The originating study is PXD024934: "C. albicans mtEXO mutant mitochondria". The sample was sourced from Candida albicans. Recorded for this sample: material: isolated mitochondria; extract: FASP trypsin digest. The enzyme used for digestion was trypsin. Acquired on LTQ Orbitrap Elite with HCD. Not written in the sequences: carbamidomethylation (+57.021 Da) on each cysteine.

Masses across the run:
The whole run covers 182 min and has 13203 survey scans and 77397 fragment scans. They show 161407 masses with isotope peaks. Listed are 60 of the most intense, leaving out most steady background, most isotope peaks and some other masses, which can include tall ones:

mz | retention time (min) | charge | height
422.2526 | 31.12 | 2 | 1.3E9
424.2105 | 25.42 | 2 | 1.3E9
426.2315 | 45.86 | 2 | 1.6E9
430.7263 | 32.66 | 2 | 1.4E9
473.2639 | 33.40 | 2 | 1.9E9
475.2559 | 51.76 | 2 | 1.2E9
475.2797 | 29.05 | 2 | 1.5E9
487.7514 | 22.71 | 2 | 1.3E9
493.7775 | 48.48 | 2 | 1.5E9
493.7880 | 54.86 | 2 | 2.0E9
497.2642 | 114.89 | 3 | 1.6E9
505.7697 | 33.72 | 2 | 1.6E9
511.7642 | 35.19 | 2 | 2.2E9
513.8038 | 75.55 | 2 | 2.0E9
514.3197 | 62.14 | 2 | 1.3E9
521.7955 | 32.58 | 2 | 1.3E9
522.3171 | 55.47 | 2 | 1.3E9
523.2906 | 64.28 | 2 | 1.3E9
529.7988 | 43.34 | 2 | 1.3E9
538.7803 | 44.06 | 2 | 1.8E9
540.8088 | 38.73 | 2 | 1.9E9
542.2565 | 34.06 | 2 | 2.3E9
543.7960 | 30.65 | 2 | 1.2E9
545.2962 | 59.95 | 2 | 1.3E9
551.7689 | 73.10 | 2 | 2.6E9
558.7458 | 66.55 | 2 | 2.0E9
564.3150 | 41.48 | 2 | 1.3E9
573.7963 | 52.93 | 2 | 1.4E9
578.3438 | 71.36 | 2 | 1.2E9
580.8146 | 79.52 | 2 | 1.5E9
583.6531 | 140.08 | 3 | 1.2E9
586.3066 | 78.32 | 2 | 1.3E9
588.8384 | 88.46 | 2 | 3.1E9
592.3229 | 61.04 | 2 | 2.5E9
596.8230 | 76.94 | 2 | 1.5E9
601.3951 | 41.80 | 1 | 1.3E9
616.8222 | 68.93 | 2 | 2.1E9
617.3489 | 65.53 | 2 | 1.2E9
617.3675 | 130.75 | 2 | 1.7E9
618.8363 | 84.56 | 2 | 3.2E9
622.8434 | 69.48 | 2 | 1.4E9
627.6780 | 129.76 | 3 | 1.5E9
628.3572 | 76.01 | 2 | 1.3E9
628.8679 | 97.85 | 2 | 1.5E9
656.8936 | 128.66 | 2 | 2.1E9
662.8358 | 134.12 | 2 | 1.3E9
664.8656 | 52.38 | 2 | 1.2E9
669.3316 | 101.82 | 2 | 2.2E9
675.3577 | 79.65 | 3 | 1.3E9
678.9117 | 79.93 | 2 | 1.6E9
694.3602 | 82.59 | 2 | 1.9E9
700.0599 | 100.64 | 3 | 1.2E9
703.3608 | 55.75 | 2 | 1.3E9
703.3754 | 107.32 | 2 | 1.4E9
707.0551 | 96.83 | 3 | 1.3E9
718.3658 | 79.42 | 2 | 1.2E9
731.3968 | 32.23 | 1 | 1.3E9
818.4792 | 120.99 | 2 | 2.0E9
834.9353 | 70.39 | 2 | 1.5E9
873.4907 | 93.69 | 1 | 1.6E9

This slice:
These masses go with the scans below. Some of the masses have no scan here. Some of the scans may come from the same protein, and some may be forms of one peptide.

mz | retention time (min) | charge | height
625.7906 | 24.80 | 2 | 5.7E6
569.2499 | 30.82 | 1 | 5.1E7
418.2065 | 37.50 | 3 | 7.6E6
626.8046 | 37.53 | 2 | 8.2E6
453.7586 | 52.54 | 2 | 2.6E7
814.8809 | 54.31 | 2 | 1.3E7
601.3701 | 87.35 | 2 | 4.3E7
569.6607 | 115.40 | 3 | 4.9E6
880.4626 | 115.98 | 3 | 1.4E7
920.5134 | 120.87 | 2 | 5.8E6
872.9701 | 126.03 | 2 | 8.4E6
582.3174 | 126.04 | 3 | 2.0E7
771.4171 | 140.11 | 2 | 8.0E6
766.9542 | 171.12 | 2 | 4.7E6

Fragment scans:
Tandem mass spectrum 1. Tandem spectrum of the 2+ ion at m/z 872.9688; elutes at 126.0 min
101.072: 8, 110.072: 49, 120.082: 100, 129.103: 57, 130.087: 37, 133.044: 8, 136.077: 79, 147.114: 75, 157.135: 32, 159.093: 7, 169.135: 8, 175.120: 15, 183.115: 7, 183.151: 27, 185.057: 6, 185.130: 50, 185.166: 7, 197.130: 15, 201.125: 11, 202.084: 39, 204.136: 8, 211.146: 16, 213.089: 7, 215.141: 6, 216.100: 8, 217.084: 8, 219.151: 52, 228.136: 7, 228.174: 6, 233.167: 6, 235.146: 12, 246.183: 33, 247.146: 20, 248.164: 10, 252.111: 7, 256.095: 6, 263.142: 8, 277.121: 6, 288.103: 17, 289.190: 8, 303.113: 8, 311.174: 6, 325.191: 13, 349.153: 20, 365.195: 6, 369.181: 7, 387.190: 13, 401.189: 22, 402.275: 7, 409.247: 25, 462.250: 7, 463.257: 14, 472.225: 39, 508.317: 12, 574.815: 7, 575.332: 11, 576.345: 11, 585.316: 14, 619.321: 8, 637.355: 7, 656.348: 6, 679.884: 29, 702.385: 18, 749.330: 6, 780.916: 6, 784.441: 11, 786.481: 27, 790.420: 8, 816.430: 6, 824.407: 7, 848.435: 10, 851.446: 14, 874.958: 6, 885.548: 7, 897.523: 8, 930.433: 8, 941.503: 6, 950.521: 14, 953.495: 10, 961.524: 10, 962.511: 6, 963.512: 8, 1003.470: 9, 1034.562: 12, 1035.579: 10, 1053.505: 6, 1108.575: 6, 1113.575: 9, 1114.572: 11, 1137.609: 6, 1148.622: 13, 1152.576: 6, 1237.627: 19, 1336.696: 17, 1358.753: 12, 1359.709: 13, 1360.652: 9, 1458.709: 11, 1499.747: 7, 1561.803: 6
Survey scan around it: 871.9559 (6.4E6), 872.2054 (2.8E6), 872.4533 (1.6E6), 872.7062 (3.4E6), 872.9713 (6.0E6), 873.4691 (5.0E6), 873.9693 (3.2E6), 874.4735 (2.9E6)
Peak identities: y1 (147.114); y2 (246.183); y3 (409.247); y4 (508.317); y5 (637.355); y6 (784.441); y7 (897.523); y8 (1034.562); y9 (1148.622); y9^2 (574.815); y11 (1358.753); y11^2 (679.884); y13^2 (780.916); y14^2 (816.430); b2 (185.130); b4 (387.190); b8 (848.435); b9 (961.524); b10 (1108.575); b11 (1237.627); b11^2 (619.321); b12 (1336.696); b13 (1499.747); y1-18 (129.103); y1-17 (130.087); y2-18 (228.174); b4-18 (369.181); a2 (157.135); internal PI-28 (183.151); internal PI (211.146); internal DP (213.089); internal IN (228.136); internal VY-28 (235.146); internal NH (252.111); internal VY (263.142); internal FE (277.121); internal PIN (325.191); internal INH (365.195); internal PINH (462.250); internal PINHL (575.332); immonium H (110.072); immonium F (120.082); immonium Y (136.077)
Call: LASDPINHLFEVYVK, high, 99%

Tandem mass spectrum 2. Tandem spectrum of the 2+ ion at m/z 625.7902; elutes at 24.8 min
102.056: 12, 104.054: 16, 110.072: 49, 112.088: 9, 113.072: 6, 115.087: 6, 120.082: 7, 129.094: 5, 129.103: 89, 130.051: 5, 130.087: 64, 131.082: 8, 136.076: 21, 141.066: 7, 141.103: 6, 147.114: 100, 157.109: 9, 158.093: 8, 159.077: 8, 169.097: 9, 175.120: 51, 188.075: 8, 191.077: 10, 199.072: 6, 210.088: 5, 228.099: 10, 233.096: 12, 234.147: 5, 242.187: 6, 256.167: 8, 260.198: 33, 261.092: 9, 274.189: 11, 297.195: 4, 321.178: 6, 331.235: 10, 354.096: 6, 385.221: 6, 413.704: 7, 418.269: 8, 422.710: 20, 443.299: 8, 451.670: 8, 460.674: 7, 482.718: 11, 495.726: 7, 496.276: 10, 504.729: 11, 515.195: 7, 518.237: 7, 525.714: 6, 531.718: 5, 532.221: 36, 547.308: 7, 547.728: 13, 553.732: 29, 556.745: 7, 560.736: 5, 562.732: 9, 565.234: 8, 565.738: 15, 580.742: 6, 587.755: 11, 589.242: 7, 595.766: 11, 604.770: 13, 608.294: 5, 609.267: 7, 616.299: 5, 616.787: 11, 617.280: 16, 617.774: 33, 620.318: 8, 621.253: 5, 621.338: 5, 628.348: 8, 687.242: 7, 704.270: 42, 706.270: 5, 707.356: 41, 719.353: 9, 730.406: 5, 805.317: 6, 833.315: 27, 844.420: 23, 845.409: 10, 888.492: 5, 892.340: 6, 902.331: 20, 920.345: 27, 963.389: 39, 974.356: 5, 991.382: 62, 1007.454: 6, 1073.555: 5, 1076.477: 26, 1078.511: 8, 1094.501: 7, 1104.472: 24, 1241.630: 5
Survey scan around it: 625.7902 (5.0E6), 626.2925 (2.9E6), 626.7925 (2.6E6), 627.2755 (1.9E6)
Peak identities: y1 (147.114); y2 (260.198); y3 (331.235); y4 (418.269); y5 (547.308); y7 (719.353); b4 (532.221); b5 (589.242); b6 (704.270); b7 (833.315); b8 (920.345); b8^2 (460.674); b9 (991.382); b10 (1104.472); y1-18 (129.103); y1-17 (130.087); y2-18 (242.187); b4-17 (515.195); b6-17 (687.242); b8-18 (902.331); b8-18^2 (451.670); b9-17 (974.356); a7 (805.317); a9 (963.389); a10 (1076.477); precursor-18^2 (616.787); precursor-17^2 (617.280); internal SA-28 (131.082); internal SA-18 (141.066); internal SA (159.077); internal ME-28 (233.096); internal ME (261.092); immonium E (102.056); immonium M (104.054); immonium R-17 (112.088)
Call: RMEDGDESALK, high, 99%

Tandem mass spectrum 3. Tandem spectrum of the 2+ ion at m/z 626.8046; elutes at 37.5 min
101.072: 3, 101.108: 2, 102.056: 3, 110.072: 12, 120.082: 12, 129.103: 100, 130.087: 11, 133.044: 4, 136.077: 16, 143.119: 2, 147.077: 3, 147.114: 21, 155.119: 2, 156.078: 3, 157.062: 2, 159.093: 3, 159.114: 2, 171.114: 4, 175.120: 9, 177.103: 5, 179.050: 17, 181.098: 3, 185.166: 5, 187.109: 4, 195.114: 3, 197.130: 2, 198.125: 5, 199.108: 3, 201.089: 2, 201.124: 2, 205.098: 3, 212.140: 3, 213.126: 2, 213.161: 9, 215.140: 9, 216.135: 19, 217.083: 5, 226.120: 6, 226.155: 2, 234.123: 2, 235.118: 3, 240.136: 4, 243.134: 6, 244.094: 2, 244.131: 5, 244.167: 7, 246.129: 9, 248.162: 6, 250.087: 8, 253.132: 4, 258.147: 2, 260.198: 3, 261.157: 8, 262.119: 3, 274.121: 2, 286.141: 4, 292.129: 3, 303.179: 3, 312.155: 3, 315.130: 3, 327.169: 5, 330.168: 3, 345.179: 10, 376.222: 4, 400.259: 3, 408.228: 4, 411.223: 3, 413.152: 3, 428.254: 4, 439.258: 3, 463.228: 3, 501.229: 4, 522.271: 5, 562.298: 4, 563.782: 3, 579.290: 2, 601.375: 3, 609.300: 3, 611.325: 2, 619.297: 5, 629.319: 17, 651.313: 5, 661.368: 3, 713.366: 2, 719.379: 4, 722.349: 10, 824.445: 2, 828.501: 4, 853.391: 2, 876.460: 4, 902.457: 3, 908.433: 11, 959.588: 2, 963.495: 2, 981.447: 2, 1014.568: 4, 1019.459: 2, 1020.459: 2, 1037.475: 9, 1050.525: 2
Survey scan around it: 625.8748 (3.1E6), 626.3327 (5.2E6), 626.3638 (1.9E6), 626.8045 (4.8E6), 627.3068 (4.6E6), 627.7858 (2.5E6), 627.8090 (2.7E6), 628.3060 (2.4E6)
Peak identities: y1 (147.114); y2 (261.157); y3 (408.228); y4 (522.271); y5 (651.313); y6 (722.349); y7 (908.433); y8 (1037.475); b2 (216.135); b3 (345.179); y1-18 (129.103); y1-17 (130.087); y2-17 (244.131); y8-18 (1019.459); b2-18 (198.125); b2-17 (199.108); b3-18 (327.169); internal AEN (315.130); immonium K (101.108); immonium E (102.056); immonium F (120.082); immonium W (159.093); y8-18 M+1 (1020.459)
Call: SKEWAENFNK, high, 99%

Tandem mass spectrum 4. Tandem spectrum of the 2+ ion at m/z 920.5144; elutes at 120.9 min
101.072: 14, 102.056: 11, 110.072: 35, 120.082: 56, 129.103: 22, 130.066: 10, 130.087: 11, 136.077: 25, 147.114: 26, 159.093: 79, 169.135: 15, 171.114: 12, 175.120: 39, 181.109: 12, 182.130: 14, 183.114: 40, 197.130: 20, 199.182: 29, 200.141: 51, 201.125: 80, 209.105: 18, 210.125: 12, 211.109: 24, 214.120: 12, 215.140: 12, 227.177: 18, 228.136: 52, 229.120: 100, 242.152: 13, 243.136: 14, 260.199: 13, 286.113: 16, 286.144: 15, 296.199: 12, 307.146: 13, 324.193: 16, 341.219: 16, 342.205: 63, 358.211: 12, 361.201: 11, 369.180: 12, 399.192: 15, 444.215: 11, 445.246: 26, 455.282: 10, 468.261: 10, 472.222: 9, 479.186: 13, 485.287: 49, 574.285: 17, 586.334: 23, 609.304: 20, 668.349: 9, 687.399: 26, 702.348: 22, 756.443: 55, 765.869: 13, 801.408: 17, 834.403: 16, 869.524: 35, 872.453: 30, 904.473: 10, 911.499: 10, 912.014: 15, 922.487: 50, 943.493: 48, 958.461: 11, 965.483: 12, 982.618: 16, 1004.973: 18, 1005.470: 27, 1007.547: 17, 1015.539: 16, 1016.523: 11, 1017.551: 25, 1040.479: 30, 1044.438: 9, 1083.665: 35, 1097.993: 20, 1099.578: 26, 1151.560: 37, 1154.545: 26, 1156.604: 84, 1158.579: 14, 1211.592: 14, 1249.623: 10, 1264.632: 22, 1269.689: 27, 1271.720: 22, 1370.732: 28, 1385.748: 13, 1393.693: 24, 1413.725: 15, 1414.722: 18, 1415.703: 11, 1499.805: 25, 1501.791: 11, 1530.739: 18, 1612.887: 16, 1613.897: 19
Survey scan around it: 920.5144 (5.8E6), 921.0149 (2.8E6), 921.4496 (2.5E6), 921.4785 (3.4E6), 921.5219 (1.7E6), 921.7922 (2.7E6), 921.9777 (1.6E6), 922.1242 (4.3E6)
Peak identities: y1 (175.120); y4 (485.287); y5 (586.334); y7 (756.443); y8 (869.524); y9 (982.618); y10 (1083.665); y12 (1271.720); y13 (1385.748); y14 (1499.805); y15 (1612.887); b2 (228.136); b3 (341.219); y4-17 (468.261); b2-18 (210.125); b2-17 (211.109); b3-17 (324.193); b6-17 (609.304); a1 (101.072); a2 (200.141); precursor-18^2 (911.499); precursor-17^2 (912.014); y15 M+1 (1613.897)
Call: QVINNGMTLLGLTPVNR, high, 99%
Further peaks fit a co-eluting peptide: EVLILDAPEDHHEIGEYDNLVWR (3+, m/z 921.46): b2 (229.120); b3 (342.205); y2 (361.201); y5 (687.399); y7 (965.483); y9 (1151.560); y10 (1264.632); y12 (1530.739)

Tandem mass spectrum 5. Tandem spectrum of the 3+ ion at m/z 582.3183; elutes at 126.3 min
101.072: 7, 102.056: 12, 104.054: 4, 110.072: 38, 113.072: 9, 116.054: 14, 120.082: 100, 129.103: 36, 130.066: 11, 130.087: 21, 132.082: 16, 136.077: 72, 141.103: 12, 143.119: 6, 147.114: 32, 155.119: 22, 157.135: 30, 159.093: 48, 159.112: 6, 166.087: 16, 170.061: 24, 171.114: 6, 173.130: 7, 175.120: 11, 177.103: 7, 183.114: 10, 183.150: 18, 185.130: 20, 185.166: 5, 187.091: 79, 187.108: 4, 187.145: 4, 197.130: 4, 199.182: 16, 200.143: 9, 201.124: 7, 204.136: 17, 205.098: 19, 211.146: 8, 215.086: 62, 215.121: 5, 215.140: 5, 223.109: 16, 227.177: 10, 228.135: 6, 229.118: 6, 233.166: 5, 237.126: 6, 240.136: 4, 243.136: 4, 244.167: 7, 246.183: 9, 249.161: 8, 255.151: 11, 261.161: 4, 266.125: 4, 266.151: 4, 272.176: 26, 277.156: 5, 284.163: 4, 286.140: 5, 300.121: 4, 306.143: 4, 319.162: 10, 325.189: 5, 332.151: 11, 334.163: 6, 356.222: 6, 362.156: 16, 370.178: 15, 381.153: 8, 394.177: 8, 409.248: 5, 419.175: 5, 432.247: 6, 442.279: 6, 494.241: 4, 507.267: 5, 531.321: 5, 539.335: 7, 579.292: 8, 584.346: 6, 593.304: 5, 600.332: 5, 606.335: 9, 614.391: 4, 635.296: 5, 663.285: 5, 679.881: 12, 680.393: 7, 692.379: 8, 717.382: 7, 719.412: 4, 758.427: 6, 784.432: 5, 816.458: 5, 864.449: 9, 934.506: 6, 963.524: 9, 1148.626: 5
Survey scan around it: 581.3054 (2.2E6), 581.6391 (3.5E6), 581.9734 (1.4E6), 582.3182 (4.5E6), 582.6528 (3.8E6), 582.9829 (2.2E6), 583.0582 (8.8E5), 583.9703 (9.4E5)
The same neutral mass as scan 1, in a different charge state and at about the same time. The peaks in common include scan 1's b2, y1, y2, y3, y6, y9 and y11^2.
Peak identities: y1 (147.114); y2 (246.183); y3 (409.248); y6 (784.432); y9 (1148.626); y11^2 (679.881); b2 (185.130); y1-18 (129.103); y1-17 (130.087); a2 (157.135); a3 (244.167); internal SDP (300.121); internal PIN (325.189); immonium E (102.056); immonium H (110.072); immonium F (120.082); immonium Y (136.077)
Call: LASDPINHLFEVYVK, high, 99%

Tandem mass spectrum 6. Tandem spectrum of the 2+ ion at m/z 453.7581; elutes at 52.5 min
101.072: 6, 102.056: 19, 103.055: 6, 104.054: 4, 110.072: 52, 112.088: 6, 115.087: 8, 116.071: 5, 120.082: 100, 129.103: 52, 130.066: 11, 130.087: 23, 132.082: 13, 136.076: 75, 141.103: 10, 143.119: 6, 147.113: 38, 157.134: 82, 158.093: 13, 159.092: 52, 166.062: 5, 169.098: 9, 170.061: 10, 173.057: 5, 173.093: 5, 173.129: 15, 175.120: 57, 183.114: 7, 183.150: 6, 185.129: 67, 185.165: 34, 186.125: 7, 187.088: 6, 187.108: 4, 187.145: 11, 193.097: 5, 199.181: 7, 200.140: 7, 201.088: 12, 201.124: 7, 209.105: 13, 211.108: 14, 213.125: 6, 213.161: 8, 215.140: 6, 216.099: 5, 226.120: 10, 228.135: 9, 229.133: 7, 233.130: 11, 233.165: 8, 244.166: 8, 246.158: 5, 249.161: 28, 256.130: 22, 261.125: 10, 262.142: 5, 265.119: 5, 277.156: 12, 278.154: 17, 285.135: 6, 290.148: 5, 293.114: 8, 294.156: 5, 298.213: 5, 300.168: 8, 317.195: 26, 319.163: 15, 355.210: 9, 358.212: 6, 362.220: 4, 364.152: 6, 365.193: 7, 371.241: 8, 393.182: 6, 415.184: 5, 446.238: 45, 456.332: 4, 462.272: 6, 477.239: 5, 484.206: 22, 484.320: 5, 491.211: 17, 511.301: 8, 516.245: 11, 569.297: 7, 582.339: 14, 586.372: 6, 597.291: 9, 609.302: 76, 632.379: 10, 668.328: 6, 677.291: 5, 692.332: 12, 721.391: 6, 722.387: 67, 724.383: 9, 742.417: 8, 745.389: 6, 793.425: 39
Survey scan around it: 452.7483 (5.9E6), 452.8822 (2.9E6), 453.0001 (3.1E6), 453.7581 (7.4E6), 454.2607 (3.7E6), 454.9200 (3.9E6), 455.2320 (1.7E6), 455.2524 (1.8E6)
Peak identities: y1 (175.120); y2 (246.158); y3 (317.195); y4 (446.238); y5 (609.302); y6 (722.387); y7 (793.425); b2 (185.129); b3 (298.213); y1-17 (158.093); y2-17 (229.133); y3-17 (300.168); a2 (157.134); internal YEA (364.152); internal ALYE (477.239); immonium E (102.056); immonium R-17 (112.088); immonium Y (136.076)
Call: LALYEAAR, high, 99%

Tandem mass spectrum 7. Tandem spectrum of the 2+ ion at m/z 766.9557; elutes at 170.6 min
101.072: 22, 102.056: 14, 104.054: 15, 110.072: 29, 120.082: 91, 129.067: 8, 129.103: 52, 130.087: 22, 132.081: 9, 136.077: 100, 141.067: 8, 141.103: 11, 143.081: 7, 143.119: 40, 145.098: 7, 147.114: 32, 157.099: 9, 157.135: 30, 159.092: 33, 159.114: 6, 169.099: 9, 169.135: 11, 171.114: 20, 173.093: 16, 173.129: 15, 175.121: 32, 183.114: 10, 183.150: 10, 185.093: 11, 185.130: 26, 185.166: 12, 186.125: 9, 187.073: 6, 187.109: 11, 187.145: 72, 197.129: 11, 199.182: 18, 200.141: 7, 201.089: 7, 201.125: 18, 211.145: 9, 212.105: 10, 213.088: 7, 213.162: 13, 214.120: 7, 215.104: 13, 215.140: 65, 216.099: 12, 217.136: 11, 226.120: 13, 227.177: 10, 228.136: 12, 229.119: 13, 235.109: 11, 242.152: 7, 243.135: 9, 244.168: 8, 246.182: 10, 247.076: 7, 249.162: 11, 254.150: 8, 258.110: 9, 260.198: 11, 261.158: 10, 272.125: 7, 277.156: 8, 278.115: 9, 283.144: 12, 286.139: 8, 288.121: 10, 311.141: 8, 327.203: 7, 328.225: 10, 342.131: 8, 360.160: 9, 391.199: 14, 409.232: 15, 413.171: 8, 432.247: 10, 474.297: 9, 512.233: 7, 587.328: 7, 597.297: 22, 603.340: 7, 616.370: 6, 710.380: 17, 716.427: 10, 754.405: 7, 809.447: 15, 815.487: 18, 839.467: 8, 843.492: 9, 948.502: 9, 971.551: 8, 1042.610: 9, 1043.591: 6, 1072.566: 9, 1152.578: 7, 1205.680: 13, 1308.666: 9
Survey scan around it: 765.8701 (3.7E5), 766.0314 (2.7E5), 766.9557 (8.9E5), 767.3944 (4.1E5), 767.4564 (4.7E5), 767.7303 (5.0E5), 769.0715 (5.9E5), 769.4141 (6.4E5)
Peak identities: y1 (147.114); y2 (260.198); y4 (474.297); y5 (603.340); y6 (716.427); y7 (815.487); y9 (1042.610); y10 (1205.680); b2 (215.140); b3 (328.225); y1-18 (129.103); y1-17 (130.087); b2-18 (197.129); b5-18 (587.328); a2 (187.145); internal NLV (327.203); internal LYN (391.199); immonium E (102.056); immonium Y (136.077)
Call: TLLYNLVIEDVLK, high, 99%

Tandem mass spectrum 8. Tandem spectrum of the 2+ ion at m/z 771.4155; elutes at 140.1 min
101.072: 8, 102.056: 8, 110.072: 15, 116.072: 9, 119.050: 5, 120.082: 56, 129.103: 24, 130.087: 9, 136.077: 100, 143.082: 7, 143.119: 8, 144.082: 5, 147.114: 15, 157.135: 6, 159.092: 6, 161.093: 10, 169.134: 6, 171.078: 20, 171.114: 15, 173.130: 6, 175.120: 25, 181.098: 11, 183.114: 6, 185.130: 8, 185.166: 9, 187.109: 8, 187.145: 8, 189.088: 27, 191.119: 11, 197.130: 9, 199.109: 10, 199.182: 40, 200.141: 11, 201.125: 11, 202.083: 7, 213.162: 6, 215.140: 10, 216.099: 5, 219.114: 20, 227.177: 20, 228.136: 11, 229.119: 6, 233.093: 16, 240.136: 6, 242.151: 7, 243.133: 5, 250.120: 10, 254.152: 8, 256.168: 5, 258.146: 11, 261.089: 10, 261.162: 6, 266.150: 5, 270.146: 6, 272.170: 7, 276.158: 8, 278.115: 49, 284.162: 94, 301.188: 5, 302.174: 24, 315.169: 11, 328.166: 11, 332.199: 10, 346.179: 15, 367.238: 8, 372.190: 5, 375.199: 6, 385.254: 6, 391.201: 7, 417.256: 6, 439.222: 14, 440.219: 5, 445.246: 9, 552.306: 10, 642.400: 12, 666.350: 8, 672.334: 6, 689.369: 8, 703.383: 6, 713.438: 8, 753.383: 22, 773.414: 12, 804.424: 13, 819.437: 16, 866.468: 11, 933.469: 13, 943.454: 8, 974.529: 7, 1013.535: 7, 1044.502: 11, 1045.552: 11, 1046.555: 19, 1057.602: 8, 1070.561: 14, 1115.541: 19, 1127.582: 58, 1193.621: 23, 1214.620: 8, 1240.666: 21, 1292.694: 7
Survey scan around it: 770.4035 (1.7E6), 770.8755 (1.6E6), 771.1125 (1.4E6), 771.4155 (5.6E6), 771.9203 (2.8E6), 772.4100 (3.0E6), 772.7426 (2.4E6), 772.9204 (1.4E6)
Peak identities: y1 (147.114); y2 (276.158); y3 (439.222); y4 (552.306); y5 (666.350); y6 (753.383); y7 (866.468); y8 (1013.535); y9 (1070.561); y10 (1127.582); y11 (1240.666); b2 (189.088); b3 (302.174); y1-18 (129.103); y1-17 (130.087); y2-18 (258.146); b2-18 (171.078); b3-18 (284.162); a2 (161.093); internal IGG (228.136); internal ISN (315.169); internal NLY (391.201); immonium E (102.056); immonium F (120.082); immonium Y (136.077)
Call: STIIGGFISNLYEK, high, 99%

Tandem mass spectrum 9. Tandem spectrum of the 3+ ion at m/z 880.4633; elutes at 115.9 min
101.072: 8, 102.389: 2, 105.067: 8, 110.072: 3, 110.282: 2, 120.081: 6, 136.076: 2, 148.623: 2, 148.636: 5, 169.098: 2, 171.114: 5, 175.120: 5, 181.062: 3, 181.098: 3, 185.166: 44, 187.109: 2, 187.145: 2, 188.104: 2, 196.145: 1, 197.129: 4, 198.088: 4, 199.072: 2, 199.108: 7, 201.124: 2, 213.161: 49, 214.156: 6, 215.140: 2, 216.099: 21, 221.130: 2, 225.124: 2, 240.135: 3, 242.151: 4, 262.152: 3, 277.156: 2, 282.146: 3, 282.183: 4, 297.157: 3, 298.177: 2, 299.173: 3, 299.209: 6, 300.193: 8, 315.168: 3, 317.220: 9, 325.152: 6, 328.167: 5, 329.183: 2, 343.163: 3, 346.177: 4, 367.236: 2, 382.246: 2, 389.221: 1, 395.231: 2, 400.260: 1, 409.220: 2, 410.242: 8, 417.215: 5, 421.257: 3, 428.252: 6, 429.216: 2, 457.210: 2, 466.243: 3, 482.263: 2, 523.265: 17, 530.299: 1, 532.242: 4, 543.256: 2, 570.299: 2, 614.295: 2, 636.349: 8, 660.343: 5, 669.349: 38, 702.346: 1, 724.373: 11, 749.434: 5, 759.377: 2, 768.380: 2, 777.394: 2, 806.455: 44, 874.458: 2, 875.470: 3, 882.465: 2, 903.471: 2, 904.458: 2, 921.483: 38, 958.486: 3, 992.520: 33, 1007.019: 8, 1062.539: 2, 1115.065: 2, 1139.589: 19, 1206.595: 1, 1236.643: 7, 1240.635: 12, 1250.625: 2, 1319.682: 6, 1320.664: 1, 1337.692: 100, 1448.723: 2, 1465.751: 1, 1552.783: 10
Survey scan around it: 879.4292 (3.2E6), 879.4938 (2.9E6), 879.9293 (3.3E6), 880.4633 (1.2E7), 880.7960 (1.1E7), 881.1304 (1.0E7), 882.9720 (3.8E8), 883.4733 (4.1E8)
Peak identities: y1 (175.120); y3 (421.257); y9 (1139.589); y9^2 (570.299); y10 (1236.643); y17^2 (958.486); y18^2 (1007.019); b2 (242.151); b3 (299.173); y19-17^2 (1062.539); b2-17 (225.124); b3-17 (282.146); b4-17 (395.231); b5-17 (482.263); a1 (101.072); a2 (214.156); precursor-18^3 (874.458); immonium H (110.072); immonium F (120.081); immonium Y (136.076)
Call: QLGLSQPAAIEGTHPQYNVVDVFR, medium, 80%; alternatively QLGLSQPAAIEGHTPQYNVVDVFR, very low, 10%
These differ by one swap of neighbours.

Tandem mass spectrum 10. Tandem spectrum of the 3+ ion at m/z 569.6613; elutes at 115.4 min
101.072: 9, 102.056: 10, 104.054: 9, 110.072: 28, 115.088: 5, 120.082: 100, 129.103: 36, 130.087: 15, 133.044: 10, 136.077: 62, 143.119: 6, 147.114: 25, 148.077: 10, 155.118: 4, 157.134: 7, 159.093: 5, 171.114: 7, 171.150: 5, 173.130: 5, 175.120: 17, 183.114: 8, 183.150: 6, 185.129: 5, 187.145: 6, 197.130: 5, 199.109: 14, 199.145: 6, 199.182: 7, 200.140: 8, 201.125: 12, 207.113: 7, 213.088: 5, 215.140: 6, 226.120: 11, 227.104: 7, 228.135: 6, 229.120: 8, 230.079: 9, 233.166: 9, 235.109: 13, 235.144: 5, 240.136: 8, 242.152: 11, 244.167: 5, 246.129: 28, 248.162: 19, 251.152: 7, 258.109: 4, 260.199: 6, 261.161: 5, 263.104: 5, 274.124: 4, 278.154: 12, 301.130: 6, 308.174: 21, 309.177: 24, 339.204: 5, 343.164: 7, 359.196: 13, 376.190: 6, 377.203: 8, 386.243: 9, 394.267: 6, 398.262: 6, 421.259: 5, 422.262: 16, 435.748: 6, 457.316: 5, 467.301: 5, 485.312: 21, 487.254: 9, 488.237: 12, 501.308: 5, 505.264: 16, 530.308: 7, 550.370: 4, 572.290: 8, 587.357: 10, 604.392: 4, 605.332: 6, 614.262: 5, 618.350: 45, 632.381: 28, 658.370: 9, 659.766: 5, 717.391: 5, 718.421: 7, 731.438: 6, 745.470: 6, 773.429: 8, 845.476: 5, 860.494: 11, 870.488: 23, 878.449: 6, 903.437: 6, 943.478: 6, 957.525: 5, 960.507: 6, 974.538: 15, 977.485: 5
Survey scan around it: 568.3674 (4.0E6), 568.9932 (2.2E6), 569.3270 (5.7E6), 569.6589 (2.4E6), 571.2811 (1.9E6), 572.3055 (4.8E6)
Peak identities: y1 (147.114); y2 (248.162); y3 (377.203); y4 (505.264); y5 (618.350); y6 (731.438); y7 (845.476); y8 (960.507); b4 (386.243); b5 (485.312); b6 (632.381); b7 (745.470); b8 (860.494); b9 (974.538); y1-18 (129.103); y1-17 (130.087); y3-18 (359.196); y4-18 (487.254); y4-17 (488.237); y8-17 (943.478); b5-18 (467.301); a5 (457.316); internal LDN (343.164); internal FLD (376.190); immonium Q (101.072); immonium E (102.056); immonium F (120.082)
Call: KGTVVFLDNILQETK selected as M+2, high, 99%

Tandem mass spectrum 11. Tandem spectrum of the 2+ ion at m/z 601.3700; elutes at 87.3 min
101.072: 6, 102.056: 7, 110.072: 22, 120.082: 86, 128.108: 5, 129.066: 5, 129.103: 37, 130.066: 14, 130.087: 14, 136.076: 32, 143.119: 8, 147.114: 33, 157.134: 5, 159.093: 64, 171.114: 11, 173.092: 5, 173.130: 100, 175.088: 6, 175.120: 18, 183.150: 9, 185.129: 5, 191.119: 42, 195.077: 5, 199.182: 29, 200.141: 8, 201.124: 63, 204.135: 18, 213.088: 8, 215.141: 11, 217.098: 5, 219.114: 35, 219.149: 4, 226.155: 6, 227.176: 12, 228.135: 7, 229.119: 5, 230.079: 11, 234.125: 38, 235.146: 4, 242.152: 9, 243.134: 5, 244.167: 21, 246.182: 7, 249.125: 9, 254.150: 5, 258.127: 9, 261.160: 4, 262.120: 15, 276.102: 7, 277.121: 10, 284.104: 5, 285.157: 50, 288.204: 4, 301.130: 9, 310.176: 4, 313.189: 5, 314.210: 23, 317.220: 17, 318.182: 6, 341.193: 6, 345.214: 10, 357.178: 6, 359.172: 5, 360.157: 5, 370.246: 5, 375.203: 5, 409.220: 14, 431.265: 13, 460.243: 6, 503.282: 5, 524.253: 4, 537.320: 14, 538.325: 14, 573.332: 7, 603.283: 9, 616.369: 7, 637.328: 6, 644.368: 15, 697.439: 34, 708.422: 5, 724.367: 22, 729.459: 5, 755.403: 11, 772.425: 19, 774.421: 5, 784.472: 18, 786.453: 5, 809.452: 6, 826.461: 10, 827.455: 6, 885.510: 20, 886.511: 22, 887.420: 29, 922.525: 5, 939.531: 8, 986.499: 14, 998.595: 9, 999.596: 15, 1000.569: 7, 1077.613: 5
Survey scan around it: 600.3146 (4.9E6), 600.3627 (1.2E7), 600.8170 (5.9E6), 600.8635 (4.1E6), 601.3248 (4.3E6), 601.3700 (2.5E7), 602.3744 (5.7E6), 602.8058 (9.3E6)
Peak identities: y1 (147.114); y2 (244.167); y3 (345.214); y4 (460.243); y5 (573.332); y6 (644.368); y7 (772.425); y8 (885.510); y9 (998.595); b2 (201.124); b3 (314.210); y1-18 (129.103); y1-17 (130.087); y2-18 (226.155); y7-17 (755.403); b5-17 (538.325); a2 (173.130); internal IQA (313.189); immonium Q (101.072); y8 M+1 (886.511); y9 M+1 (999.596)
Call: SIIIQALDTPK selected as M+3, fairly high, 90%

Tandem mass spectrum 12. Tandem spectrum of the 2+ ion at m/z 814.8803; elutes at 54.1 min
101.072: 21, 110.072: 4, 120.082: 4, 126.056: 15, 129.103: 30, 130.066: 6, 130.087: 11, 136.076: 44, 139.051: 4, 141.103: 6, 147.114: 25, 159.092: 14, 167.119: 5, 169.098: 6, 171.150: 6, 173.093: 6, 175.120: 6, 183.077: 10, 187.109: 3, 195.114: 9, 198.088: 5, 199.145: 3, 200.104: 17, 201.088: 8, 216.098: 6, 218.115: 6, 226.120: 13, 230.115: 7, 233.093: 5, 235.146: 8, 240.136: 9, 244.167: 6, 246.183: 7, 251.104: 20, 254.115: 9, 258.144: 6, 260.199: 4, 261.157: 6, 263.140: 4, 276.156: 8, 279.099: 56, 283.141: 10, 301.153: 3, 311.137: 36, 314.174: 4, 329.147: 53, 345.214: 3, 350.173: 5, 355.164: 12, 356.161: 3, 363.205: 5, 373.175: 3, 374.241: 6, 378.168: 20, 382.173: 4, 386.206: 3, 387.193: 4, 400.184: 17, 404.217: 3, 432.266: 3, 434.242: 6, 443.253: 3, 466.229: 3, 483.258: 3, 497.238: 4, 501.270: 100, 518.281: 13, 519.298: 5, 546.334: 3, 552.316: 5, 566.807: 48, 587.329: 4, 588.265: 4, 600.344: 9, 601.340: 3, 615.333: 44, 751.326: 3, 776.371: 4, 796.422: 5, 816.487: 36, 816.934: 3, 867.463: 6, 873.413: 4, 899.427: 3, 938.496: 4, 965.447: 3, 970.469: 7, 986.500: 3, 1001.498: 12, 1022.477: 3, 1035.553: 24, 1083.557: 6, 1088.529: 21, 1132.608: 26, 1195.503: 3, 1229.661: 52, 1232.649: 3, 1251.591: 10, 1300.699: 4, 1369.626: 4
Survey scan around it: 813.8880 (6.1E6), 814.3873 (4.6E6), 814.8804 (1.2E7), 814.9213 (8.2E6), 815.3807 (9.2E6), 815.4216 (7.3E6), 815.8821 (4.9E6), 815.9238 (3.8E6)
Peak identities: y1 (147.114); y2 (276.156); y3 (404.217); y4 (501.270); y5 (600.344); y9 (1001.498); y10 (1088.529); y11 (1251.591); b2 (279.099); b3 (378.168); y1-18 (129.103); y1-17 (130.087); y2-18 (258.144); y3-18 (386.206); y3-17 (387.193); y4-18 (483.258); a2 (251.104); a3 (350.173); internal PQE (355.164); immonium Q (101.072); immonium Y (136.076)
Call: YDVYSGESQVPQEK, high, 99%

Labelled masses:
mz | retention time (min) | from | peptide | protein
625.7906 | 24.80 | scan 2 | RMEDGDESALK | arginine--tRNA ligase (A0A1D8PCI5)
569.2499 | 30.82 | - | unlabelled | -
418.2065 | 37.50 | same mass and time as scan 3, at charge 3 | SKEWAENFNK | arginine--tRNA ligase (A0A1D8PCI5)
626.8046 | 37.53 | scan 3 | SKEWAENFNK | arginine--tRNA ligase (A0A1D8PCI5)
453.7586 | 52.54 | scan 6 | LALYEAAR | arginine--tRNA ligase (A0A1D8PCI5)
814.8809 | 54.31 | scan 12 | YDVYSGESQVPQEK | arginine--tRNA ligase (A0A1D8PCI5)
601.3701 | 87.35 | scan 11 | SIIIQALDTPK selected as M+3 | arginine--tRNA ligase (A0A1D8PCI5)
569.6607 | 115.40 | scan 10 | KGTVVFLDNILQETK selected as M+2 | arginine--tRNA ligase (A0A1D8PCI5)
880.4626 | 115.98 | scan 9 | QLGLSQPAAIEGTHPQYNVVDVFR (uncertain) | arginine--tRNA ligase (A0A1D8PCI5), if the peptide is right
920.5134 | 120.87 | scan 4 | QVINNGMTLLGLTPVNR | arginine--tRNA ligase (A0A1D8PCI5)
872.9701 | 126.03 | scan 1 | LASDPINHLFEVYVK | arginine--tRNA ligase (A0A1D8PCI5)
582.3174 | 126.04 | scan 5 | LASDPINHLFEVYVK | arginine--tRNA ligase (A0A1D8PCI5)
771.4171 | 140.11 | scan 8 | STIIGGFISNLYEK | arginine--tRNA ligase (A0A1D8PCI5)
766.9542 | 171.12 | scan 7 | TLLYNLVIEDVLK | arginine--tRNA ligase (A0A1D8PCI5)

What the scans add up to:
- Scans 1, 2, 3, 4, 5, 6, 7, 8, 10, 11 and 12: 10 peptides of arginine--tRNA ligase (CAALFM_C101530CA, A0A1D8PCI5). These scans cover residues 51-61, 86-95, 116-128, 164-177, 211-225, 270-280, 304-317, 428-442 and 597-621 of its 622 residues. Scan 9 may belong here too.